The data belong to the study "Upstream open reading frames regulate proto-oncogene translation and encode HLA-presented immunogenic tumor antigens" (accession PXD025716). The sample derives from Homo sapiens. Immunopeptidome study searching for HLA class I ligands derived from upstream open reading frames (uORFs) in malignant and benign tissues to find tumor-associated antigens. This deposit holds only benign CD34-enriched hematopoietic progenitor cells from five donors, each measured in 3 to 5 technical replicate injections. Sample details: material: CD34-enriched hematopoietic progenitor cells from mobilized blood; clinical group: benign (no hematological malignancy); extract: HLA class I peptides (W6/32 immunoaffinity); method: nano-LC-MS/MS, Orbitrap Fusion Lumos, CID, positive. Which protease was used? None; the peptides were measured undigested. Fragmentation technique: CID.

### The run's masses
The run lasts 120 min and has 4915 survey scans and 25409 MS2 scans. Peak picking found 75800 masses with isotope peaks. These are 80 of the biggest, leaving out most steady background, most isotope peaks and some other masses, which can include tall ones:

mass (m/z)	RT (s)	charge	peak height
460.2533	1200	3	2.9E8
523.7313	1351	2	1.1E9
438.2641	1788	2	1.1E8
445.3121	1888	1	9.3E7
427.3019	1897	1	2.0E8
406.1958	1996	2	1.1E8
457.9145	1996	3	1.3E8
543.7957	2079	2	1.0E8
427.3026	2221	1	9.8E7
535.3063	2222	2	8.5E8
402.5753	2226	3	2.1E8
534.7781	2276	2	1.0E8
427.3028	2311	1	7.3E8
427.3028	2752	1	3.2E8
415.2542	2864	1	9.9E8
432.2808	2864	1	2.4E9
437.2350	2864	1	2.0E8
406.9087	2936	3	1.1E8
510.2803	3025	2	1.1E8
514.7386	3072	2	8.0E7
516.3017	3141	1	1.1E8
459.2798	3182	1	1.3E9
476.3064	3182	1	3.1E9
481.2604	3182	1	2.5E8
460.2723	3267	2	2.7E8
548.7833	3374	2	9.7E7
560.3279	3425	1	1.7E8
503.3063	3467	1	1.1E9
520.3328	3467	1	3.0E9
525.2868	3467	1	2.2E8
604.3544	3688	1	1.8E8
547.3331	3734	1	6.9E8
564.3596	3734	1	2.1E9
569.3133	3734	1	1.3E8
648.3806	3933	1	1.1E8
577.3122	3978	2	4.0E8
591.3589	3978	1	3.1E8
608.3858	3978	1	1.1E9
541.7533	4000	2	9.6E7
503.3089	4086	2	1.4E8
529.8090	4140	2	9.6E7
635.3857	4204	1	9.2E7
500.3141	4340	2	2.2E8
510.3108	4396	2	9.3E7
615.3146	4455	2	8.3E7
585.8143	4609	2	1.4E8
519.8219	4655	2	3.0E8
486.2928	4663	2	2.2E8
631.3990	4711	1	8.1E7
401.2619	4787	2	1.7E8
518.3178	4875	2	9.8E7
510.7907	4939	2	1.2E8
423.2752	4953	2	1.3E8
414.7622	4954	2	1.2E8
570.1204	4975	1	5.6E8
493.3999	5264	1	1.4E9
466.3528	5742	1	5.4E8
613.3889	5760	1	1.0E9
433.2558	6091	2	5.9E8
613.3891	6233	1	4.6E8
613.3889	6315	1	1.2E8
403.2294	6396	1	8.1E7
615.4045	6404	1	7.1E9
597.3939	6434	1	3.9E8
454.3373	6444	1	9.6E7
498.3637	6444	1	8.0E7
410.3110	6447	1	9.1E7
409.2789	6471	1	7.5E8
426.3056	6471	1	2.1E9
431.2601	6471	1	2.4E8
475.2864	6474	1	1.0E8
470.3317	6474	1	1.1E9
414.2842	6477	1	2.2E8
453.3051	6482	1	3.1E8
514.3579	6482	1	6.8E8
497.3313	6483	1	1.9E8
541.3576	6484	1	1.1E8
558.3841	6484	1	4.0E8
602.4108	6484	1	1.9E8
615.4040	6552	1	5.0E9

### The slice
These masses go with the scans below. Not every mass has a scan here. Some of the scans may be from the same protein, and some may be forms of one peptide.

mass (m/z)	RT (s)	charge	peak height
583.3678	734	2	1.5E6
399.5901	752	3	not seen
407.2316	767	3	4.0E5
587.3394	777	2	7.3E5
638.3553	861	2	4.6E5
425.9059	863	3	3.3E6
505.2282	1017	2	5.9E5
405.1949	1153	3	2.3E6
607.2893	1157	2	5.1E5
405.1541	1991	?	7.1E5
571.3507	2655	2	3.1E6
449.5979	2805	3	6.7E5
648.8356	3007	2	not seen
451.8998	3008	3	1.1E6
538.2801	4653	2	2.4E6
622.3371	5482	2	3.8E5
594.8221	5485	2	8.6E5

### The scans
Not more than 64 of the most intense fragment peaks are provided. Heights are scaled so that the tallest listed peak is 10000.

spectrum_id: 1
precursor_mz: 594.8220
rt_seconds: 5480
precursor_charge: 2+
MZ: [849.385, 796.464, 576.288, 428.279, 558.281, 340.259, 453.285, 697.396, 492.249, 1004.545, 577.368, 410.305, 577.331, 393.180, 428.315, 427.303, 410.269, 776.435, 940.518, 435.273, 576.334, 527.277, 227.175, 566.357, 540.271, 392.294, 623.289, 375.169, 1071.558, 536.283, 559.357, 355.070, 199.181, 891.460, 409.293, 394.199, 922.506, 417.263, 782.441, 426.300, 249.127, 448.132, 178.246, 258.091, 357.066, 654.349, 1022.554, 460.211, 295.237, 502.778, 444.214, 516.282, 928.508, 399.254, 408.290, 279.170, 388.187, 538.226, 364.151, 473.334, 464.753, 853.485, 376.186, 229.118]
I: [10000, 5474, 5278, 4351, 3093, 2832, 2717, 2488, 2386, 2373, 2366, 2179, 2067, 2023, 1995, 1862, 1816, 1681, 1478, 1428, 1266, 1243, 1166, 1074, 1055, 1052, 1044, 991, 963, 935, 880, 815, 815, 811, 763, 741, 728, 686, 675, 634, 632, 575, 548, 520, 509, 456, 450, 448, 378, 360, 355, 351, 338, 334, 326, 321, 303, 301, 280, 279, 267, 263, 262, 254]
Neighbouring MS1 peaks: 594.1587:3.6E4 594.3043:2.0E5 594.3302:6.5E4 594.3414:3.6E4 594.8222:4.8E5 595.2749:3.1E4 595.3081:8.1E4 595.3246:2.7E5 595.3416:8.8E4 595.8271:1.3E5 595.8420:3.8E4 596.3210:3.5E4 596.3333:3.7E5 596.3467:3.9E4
Likeliest peptide: IILPEMVGSMV
Confidence in the match: 99%
Source protein: Small ribosomal subunit protein uS19 (RPS15, P62841)
Marked peaks:
849.385: y8
796.464: b7
340.259: b3
697.396: b6
492.249: y5
393.180: y4
940.518: b9
227.175: b2
566.357: b5
623.289: y6
375.169: y4-18
1071.558: b10
199.181: a2
922.506: b9-18
249.127: y2
853.485: b8

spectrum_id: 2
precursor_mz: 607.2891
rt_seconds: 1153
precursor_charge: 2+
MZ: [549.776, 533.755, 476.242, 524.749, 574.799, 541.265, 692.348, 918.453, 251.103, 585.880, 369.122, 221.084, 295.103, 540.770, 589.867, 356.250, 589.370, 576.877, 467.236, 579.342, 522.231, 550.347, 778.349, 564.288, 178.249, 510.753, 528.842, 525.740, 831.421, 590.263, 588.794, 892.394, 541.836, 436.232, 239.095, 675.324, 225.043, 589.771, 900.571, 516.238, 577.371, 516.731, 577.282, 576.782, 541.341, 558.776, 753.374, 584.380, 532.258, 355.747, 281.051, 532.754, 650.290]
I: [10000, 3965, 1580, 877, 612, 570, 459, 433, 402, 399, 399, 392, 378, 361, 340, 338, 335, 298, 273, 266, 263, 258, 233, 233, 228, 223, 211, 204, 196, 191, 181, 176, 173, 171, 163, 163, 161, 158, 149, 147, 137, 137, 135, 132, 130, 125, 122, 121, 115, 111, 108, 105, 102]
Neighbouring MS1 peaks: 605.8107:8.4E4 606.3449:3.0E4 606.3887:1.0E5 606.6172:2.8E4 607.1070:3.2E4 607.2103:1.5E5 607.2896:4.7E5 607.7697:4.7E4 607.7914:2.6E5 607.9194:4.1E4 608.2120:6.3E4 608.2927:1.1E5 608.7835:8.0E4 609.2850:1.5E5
Likeliest peptide: DYSRQQNRF
Confidence in the match: 99%
Source protein: SAFB-like transcription modulator (SLTM, Q9NWH9)
Marked peaks:
549.776: y8^2
524.749: b8^2
541.265: y8-17^2
692.348: y5
918.453: y7-17
251.103: a2
540.770: y8-18^2
522.231: b4
778.349: b6
564.288: y4
831.421: y6-17
892.394: b7
436.232: y3
675.324: y5-17
516.238: b8-17^2
650.290: b5

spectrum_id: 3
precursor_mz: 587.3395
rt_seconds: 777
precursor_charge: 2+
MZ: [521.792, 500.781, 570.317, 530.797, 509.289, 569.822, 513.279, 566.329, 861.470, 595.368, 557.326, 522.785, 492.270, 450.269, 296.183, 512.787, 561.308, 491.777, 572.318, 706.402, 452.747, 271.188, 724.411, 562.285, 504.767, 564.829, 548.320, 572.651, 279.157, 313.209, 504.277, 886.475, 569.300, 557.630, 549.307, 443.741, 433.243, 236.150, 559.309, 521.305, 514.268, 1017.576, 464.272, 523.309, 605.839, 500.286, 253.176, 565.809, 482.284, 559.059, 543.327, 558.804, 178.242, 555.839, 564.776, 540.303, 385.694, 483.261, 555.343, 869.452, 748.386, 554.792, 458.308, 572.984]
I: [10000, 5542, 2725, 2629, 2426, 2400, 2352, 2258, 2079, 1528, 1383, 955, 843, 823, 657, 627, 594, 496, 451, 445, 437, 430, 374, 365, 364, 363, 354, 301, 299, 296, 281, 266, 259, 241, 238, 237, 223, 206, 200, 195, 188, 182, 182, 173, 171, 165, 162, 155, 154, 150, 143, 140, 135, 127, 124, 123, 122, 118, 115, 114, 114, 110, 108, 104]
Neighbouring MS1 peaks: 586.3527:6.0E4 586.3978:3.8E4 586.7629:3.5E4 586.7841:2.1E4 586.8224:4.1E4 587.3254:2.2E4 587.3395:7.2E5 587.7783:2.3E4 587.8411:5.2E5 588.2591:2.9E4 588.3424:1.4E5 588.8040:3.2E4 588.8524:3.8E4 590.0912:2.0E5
Likeliest peptide: RRHEHAVRL
Confidence in the match: 99%
Source protein: Pleckstrin homology domain-containing family G member 3 (PLEKHG3, A1L390)
Marked peaks:
521.792: b8^2
500.781: y8-17^2
509.289: y8^2
513.279: b8-17^2
861.470: y7
595.368: y5
450.269: b3
296.183: b2-17
512.787: b8-18^2
706.402: y6-18
724.411: y6
562.285: b4-17
313.209: b2
886.475: b7
443.741: b7^2
433.243: b3-17
1017.576: y8
464.272: int. HAVR
500.286: y8-18^2
385.694: b6-17^2
869.452: b7-17
458.308: y4

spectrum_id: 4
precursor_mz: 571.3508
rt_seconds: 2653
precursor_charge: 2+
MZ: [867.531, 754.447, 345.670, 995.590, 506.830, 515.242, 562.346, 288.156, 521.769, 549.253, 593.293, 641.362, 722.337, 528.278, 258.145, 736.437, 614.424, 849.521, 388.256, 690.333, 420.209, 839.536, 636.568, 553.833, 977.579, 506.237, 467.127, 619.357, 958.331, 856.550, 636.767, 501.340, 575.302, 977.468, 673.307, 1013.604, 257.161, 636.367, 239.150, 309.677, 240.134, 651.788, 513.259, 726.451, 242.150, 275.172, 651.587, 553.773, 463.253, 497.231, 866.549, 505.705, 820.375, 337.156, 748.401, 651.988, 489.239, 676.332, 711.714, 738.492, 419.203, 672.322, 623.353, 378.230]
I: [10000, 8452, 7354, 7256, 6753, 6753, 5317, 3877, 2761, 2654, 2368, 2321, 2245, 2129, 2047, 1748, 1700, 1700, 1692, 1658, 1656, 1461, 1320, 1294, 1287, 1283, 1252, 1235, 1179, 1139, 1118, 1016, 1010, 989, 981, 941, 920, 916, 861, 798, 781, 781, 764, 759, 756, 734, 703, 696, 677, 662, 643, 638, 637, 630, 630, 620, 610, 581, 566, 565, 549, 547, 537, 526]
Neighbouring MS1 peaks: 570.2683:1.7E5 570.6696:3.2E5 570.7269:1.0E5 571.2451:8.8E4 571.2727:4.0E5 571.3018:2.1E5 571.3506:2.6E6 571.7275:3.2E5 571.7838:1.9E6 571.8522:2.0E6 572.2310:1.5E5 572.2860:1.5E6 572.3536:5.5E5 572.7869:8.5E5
Likeliest peptide: ERLELLLQK
Confidence in the match: 99%
Source protein: Cohesin subunit SA-2 (STAG2, Q8N3U4) (or a close relative)
Marked peaks:
867.531: b7
754.447: b6
995.590: b8
506.830: y8^2
562.346: prec-18^2
641.362: b5
528.278: b4
258.145: y2-17
736.437: b6-18
614.424: y5
849.521: b7-18
388.256: y3
839.536: a7
977.579: b8-18
856.550: y7
501.340: y4
257.161: y2-18
726.451: a6
242.150: int. LQ
275.172: y2
623.353: b5-18

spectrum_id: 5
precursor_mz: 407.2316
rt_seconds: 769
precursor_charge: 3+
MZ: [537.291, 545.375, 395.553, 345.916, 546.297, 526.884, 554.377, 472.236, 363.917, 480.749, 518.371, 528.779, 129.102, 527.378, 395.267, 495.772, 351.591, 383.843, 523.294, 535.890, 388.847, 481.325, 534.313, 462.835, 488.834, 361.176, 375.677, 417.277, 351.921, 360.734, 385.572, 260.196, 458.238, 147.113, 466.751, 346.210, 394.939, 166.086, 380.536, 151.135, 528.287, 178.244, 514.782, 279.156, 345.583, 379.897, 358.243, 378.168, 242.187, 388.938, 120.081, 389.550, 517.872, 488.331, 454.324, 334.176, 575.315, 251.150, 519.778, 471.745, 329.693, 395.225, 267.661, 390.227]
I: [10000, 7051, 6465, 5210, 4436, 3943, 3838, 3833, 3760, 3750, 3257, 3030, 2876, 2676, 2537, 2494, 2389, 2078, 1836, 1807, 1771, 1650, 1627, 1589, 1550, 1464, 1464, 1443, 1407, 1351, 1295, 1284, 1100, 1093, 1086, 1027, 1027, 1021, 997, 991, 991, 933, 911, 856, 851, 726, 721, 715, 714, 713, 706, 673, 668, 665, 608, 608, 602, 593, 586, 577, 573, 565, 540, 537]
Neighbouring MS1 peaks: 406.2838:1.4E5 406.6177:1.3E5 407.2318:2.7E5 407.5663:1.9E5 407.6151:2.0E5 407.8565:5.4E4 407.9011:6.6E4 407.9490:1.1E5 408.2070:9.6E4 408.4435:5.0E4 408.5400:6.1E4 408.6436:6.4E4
Likeliest peptide: KRNWTHHIK
Confidence in the match: 75%
Source protein: Pleckstrin homology domain-containing family G member 3 (PLEKHG3, A1L390), if the peptide is right
Marked peaks:
537.291: b8^2
546.297: y8^2
472.236: b7-17^2
480.749: b7^2
528.779: b8-17^2
129.102: y1-18
534.313: y4
260.196: y2
147.113: y1
528.287: b8-18^2
242.187: y2-18
471.745: b7-18^2
267.661: y4^2

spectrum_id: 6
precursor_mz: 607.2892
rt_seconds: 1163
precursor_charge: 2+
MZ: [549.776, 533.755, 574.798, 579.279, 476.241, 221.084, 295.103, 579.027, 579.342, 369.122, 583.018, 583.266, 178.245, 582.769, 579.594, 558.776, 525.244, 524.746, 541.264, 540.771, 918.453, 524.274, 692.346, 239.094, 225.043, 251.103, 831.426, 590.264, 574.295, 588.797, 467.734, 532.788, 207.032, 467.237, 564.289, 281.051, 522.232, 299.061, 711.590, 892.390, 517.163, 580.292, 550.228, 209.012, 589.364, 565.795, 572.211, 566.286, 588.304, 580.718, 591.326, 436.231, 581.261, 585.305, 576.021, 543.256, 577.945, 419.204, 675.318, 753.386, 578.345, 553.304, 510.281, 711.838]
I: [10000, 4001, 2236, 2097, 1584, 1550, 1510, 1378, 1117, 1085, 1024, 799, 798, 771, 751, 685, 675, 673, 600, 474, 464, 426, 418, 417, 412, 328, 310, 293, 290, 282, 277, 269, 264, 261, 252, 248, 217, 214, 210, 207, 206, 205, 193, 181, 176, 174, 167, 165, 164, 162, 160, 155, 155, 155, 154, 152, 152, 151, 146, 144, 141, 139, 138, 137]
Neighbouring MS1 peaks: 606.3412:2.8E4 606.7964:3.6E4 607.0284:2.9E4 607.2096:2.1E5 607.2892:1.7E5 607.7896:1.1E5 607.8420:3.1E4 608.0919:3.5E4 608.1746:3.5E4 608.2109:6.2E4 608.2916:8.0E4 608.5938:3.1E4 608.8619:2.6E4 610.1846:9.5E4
The same precursor as scan 2 and at about the same time. Shared peaks include that scan's b4, b7, b8^2, y3, y4, y5 and y8^2.
Likeliest peptide: DYSRQQNRF
Confidence in the match: 99%
Source protein: SAFB-like transcription modulator (SLTM, Q9NWH9)
Marked peaks:
549.776: y8^2
525.244: b8^2+i
524.746: b8^2
541.264: y8-17^2
540.771: y8-18^2
918.453: y7-17
692.346: y5
251.103: a2
831.426: y6-17
564.289: y4
522.232: b4
892.390: b7
436.231: y3
419.204: y3-17
675.318: y5-17

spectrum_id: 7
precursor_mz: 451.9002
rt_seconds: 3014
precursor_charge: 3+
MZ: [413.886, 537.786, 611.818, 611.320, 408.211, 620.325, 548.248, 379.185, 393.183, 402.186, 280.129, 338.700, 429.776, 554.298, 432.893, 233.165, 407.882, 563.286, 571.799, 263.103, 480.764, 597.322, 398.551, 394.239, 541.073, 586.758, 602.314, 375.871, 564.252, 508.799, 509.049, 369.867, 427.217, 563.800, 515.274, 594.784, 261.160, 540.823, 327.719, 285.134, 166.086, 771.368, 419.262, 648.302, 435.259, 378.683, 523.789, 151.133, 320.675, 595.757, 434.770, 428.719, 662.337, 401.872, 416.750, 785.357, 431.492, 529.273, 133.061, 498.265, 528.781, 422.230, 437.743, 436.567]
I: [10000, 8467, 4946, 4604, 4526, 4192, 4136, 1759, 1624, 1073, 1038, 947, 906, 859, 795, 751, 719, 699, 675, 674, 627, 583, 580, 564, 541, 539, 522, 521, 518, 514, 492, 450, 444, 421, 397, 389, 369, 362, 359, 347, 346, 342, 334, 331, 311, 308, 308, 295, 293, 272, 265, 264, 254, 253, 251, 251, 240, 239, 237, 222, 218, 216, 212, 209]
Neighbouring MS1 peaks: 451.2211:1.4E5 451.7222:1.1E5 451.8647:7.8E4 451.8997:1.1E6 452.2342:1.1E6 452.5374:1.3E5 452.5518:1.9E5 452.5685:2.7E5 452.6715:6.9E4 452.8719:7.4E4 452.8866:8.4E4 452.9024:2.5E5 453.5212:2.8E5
Likeliest peptide: GGPFRFKFHFN
Confidence in the match: 99%
Source protein: DnaJ homolog subfamily C member 3 (DNAJC3, Q13217)
Marked peaks:
413.886: y9^3
537.786: b9^2
611.818: y9-17^2
611.320: b10^2
620.325: y9^2
280.129: y2
432.893: y10^3
563.286: y8-17^2
571.799: y8^2
263.103: y2-17
602.314: b10-18^2
564.252: y4
515.274: b5
285.134: int. FH
662.337: b6
529.273: b9-17^2
133.061: y1
498.265: y7^2
528.781: b9-18^2

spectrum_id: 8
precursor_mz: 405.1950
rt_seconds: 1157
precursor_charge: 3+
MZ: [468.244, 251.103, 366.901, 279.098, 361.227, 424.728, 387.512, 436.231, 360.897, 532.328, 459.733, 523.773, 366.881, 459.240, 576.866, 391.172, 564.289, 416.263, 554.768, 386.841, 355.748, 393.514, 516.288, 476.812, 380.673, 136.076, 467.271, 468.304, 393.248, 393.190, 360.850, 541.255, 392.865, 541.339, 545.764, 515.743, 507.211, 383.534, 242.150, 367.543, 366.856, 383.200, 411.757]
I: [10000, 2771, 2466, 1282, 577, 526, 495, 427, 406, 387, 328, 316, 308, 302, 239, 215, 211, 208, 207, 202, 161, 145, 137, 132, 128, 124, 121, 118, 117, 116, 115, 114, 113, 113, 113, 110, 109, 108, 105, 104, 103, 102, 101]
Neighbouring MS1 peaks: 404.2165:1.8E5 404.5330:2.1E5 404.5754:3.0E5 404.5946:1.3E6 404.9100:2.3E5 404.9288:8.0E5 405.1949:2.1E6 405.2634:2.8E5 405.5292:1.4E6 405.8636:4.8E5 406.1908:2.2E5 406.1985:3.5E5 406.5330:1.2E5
Likeliest peptide: DYSRQQNRF
Confidence in the match: 99%
Source protein: SAFB-like transcription modulator (SLTM, Q9NWH9)
Marked peaks:
468.244: y7^2
251.103: a2
279.098: b2
424.728: y6^2
436.231: y3
459.733: y7-17^2
459.240: y7-18^2
564.289: y4
380.673: b6-18^2
136.076: imm Y
515.743: b8-18^2

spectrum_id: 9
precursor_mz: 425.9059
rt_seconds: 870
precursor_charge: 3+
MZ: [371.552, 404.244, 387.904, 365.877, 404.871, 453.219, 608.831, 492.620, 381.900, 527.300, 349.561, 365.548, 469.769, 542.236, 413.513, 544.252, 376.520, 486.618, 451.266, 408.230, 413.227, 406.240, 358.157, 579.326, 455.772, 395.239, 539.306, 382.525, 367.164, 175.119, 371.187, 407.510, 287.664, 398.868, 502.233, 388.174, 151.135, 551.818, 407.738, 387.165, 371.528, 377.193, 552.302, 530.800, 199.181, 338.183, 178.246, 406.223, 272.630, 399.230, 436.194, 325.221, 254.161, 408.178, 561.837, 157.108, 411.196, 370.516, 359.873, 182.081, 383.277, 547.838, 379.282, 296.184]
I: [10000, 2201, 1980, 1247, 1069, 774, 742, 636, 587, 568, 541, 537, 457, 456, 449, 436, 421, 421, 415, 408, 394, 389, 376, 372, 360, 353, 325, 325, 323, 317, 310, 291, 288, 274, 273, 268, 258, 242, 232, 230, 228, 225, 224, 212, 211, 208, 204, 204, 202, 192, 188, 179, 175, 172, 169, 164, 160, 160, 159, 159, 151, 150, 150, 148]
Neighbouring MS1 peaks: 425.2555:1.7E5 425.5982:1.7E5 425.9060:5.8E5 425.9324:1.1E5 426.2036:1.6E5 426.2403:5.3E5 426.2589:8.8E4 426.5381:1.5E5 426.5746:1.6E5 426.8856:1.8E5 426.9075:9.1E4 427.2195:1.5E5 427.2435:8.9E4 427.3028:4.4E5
Likeliest peptide: RRQQQQLRY
Confidence in the match: 90%
Source protein: SAFB-like transcription modulator (SLTM, Q9NWH9)
Marked peaks:
469.769: b7^2
451.266: y3
413.227: b6^2
579.326: y4
539.306: b8-17^2
552.302: b4-17
338.183: y2
157.108: b2^2
182.081: y1
296.184: b2-17

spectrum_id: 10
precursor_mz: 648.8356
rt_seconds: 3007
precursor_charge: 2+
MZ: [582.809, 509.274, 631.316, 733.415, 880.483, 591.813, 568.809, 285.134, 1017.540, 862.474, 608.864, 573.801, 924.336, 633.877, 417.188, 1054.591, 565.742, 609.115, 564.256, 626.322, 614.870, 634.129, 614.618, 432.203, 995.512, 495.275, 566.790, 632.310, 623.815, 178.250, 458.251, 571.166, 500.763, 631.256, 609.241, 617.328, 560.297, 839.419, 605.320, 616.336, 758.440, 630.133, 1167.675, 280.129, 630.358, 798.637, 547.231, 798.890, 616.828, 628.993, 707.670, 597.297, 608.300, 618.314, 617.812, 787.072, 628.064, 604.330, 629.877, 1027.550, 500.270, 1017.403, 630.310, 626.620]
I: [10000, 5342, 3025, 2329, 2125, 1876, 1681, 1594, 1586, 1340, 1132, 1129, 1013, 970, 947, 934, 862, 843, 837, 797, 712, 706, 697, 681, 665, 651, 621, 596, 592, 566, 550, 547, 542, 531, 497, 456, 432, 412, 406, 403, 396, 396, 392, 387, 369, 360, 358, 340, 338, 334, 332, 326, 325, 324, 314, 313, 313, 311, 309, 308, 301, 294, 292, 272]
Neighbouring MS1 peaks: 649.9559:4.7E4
Against scan 7, this peptide measures about 57.02 Da lighter. The peaks in common include that scan's y2 and y4. Moved by the same mass, divided by the ion's charge: that scan's b5 to 458.251 (b4 here), b6 to 605.320 (b5 here), b9^2 to 509.274 (b8^2 here), b10^2 to 582.809 (b9^2 here).
Likeliest peptide: GPFRFKFHFN
Confidence in the match: 99%
Source protein: DnaJ homolog subfamily C member 3 (DNAJC3, Q13217)
Marked peaks:
582.809: b9^2
509.274: b8^2
733.415: b6
880.483: b7
285.134: int. FH
1017.540: b8
862.474: b7-18
573.801: b9-18^2
417.188: y3
564.256: y4
432.203: int. FHF
995.512: y7
458.251: b4
500.763: b8-17^2
560.297: int. FKFH
839.419: y6
605.320: b5
280.129: y2
547.231: y4-17
500.270: b8-18^2

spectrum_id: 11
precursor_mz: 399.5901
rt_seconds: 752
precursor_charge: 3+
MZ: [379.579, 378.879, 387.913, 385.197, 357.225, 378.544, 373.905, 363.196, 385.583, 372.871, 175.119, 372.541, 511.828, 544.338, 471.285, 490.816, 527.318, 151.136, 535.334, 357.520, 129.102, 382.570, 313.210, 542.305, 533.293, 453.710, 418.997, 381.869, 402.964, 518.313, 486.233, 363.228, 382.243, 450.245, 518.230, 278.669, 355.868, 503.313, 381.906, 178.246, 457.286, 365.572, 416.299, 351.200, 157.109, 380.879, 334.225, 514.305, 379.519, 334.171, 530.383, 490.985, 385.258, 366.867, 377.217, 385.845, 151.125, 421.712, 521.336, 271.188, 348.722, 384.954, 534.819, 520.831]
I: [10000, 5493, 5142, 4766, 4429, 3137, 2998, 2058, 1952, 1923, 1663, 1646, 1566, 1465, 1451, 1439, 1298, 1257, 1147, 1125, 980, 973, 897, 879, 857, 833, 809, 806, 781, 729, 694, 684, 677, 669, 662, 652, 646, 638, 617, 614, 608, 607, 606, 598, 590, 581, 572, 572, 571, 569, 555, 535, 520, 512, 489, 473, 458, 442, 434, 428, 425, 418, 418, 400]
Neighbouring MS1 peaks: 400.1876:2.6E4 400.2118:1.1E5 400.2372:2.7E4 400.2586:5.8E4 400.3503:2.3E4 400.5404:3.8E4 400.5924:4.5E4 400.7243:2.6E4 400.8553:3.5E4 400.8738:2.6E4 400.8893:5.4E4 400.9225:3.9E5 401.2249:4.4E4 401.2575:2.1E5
Likeliest peptide: RRLNRGLRR
Confidence in the match: 90%
Source protein: Small ribosomal subunit protein uS19 (RPS15, P62841)
Marked peaks:
175.119: y1
511.828: b8^2
313.210: b2
503.313: b8-17^2
157.109: b2^2
521.336: y8^2+i
348.722: b5^2
520.831: y8^2

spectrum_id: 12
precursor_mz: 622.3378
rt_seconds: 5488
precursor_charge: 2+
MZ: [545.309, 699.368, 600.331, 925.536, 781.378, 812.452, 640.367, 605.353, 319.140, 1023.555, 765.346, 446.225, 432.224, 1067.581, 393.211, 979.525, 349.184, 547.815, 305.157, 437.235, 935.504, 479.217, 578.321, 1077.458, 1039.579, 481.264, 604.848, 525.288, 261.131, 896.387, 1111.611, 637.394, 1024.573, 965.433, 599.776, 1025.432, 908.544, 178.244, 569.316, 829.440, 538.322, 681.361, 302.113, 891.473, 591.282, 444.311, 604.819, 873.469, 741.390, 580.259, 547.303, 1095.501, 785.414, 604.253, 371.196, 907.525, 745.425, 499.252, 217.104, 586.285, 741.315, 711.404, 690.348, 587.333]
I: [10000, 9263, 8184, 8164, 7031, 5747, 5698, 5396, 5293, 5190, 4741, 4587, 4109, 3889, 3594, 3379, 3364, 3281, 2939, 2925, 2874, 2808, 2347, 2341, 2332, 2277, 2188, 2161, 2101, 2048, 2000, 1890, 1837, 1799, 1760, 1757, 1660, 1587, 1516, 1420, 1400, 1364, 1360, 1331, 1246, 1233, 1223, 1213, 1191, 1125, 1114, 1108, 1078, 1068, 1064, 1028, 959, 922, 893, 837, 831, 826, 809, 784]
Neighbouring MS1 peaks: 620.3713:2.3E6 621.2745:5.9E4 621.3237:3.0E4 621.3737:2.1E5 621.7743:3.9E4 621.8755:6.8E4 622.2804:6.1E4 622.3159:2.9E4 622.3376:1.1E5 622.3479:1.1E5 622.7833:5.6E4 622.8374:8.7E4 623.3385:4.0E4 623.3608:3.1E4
Likeliest peptide: QEIQSLLINW
Confidence in the match: 99%
Source protein: Pleckstrin homology domain-containing family G member 3 (PLEKHG3, A1L390)
Marked peaks:
545.309: y4
699.368: b6
925.536: b8
812.452: b7
319.140: y2
432.224: y3
1039.579: b9
681.361: b6-18
302.113: y2-17
371.196: b3
907.525: b8-18
745.425: y6
499.252: b4
586.285: b5

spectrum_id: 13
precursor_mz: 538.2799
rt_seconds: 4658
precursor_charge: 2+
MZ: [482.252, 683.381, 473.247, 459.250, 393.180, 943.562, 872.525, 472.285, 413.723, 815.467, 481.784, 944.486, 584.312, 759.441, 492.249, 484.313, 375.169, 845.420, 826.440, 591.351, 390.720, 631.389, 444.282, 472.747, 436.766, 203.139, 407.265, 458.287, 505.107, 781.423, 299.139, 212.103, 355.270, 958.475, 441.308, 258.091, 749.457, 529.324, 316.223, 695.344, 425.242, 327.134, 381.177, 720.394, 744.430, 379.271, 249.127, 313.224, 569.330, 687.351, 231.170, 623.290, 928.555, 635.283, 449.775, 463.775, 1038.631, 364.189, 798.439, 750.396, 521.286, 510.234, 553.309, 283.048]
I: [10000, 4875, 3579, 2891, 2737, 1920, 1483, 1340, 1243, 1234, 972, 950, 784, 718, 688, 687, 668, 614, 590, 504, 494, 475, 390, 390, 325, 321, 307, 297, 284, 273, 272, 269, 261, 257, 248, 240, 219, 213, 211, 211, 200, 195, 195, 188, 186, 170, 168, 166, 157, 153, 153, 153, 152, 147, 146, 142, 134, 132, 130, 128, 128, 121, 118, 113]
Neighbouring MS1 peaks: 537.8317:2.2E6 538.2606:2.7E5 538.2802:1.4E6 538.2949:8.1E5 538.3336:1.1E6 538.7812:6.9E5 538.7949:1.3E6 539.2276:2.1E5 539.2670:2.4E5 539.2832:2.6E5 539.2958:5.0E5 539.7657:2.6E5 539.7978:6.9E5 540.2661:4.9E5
Compared with scan 1, this peptide measures about 113.08 Da lighter. Shared peaks include scan 1's y2, y4, y5 and y6. Shifted by that mass: that scan's b6 to 584.312 (b5 here), b7 to 683.381 (b6 here), b10 to 958.475 (b9 here).
Likeliest peptide: ILPEMVGSMV
Confidence in the match: 99%
Source protein: Small ribosomal subunit protein uS19 (RPS15, P62841)
Marked peaks:
683.381: b6
393.180: y4
584.312: b5
492.249: y5
375.169: y4-18
958.475: b9
249.127: y2
623.290: y6
Likely also present: KLLEFQLAL (2+), giving y2 203.139, y3 316.223, b3 355.270, y4 444.282, b4 484.313, y5 591.351, y6 720.394, b6 759.441, b7 872.525, b8 943.562

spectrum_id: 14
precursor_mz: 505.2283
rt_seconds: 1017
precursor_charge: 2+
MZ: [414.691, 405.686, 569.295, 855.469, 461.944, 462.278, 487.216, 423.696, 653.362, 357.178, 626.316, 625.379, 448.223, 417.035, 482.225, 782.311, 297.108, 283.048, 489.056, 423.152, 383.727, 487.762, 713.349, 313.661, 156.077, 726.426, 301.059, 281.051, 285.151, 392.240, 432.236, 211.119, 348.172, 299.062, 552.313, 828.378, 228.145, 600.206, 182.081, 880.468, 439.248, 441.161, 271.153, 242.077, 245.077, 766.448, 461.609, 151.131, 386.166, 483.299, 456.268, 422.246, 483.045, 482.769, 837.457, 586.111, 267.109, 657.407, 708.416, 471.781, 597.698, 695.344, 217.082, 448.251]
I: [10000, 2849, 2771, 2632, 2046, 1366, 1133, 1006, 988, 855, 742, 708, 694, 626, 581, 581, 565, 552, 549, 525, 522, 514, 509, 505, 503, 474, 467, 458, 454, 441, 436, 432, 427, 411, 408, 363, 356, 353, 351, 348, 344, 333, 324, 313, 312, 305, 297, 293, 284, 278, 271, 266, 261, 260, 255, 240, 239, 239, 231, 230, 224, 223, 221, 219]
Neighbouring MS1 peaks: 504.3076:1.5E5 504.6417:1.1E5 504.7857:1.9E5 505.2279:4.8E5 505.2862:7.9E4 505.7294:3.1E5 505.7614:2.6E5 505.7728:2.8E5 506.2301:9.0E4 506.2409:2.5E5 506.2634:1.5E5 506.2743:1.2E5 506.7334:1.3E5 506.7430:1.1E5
Likeliest peptide: ARFGHGSDY
Confidence in the match: 99%
Source protein: SAFB-like transcription modulator (SLTM, Q9NWH9)
Marked peaks:
414.691: b8^2
405.686: b8-18^2
569.295: b5
357.178: b7^2
626.316: b6
782.311: y7
297.108: y2
423.152: y4-18
713.349: b7
313.661: b6^2
285.151: b5^2
432.236: b4
211.119: b2-17
348.172: b7-18^2
828.378: b8
228.145: b2
182.081: y1
441.161: y4
695.344: b7-18
Likely also present: ARNGLLTEH (2+), giving y1 156.077, y3 386.166, b6 625.379, b7 726.426, b8 855.469

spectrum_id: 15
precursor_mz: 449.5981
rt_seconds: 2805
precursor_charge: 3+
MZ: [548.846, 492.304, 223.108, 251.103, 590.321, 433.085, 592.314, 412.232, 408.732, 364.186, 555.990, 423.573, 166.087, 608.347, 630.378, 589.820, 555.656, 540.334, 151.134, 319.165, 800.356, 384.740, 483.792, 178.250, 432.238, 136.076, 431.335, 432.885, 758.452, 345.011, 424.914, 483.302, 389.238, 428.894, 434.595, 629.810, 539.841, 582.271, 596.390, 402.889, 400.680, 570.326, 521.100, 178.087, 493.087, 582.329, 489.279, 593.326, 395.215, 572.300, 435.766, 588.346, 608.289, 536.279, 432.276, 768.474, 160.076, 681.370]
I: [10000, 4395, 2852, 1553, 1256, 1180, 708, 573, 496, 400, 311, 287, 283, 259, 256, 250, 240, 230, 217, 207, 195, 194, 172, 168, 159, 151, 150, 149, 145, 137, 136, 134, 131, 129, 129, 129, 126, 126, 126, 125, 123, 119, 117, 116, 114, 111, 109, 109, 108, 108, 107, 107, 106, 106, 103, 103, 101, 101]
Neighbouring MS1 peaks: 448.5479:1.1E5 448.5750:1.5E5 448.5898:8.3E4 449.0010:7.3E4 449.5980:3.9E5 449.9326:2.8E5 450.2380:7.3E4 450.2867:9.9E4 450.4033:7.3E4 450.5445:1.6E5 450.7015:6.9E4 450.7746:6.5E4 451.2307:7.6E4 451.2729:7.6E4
Likeliest peptide: SYIPKGLVRNSI
Confidence in the match: 99%
Source protein: Pleckstrin homology domain-containing family G member 3 (PLEKHG3, A1L390)
Marked peaks:
548.846: y10^2
492.304: y9^2
223.108: a2
251.103: b2
364.186: b3
608.347: b11^2
630.378: y11^2
540.334: y10-17^2
483.792: y9-17^2
136.076: imm Y
758.452: y7
483.302: y9-18^2
539.841: y10-18^2
489.279: y4
588.346: y5

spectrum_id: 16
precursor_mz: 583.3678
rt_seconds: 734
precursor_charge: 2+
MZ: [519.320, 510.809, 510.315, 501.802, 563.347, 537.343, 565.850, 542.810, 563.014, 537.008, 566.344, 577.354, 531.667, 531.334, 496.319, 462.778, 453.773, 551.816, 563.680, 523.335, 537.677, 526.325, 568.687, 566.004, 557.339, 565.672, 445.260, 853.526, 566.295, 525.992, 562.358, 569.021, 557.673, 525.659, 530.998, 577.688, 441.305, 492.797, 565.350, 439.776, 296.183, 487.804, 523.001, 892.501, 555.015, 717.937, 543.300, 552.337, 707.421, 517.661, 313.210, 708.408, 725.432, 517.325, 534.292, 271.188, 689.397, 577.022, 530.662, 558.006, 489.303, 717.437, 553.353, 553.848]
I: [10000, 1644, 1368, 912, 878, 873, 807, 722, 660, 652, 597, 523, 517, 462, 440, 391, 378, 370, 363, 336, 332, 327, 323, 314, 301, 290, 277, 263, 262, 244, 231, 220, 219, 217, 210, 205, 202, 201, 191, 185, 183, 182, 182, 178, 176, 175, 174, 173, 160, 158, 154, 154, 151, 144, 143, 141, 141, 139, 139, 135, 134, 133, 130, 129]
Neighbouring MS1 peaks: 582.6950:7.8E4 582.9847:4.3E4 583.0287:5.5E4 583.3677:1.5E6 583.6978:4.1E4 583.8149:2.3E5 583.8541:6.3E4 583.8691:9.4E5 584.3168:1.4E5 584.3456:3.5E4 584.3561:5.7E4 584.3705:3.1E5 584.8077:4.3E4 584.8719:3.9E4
Likeliest peptide: RRKQHSLLK
Confidence in the match: 99%
Source protein: Small ribosomal subunit protein uS19 (RPS15, P62841)
Marked peaks:
510.315: b8^2
501.802: b8-17^2
453.773: b7^2
445.260: b7-17^2
853.526: y7
441.305: b3
296.183: b2-17
552.337: b4-17
707.421: y6-18
313.210: b2
708.408: y6-17
725.432: y6
689.397: b5-17

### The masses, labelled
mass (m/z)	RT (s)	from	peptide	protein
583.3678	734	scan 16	RRKQHSLLK	RPS15
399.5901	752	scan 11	RRLNRGLRR	RPS15
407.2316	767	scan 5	KRNWTHHIK (uncertain)	PLEKHG3, if the peptide is right
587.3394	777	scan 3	RRHEHAVRL	PLEKHG3
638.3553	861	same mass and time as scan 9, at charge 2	RRQQQQLRY	SLTM
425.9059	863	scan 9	RRQQQQLRY	SLTM
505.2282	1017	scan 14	ARFGHGSDY	SLTM
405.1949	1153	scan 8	DYSRQQNRF	SLTM
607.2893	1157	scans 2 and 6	DYSRQQNRF	SLTM
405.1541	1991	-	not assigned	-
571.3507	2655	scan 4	ERLELLLQK	STAG2 (or a close relative)
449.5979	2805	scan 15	SYIPKGLVRNSI	PLEKHG3
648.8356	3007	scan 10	GPFRFKFHFN	DNAJC3
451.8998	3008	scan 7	GGPFRFKFHFN	DNAJC3
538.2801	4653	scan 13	ILPEMVGSMV	RPS15
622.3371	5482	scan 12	QEIQSLLINW	PLEKHG3
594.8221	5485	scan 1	IILPEMVGSMV	RPS15

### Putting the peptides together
- Scans 1, 11, 13 and 16: 4 peptides of Small ribosomal subunit protein uS19 (RPS15, P62841). These scans cover residues 43-58 and 84-94 of its 145 residues.
- Scans 2, 6, 8, 9 and 14: 3 peptides of SAFB-like transcription modulator (SLTM, Q9NWH9). These scans cover residues 710-718 and 753-768 of its 1034 residues.
- Scans 3, 12 and 15: 3 peptides of Pleckstrin homology domain-containing family G member 3 (PLEKHG3, A1L390). These scans cover residues 274-292 and 743-754 of its 1219 residues. Scan 5 may belong here too.
- Scans 7 and 10: 2 peptides of DnaJ homolog subfamily C member 3 (DNAJC3, Q13217). These scans cover residues 494-504 of its 504 residues.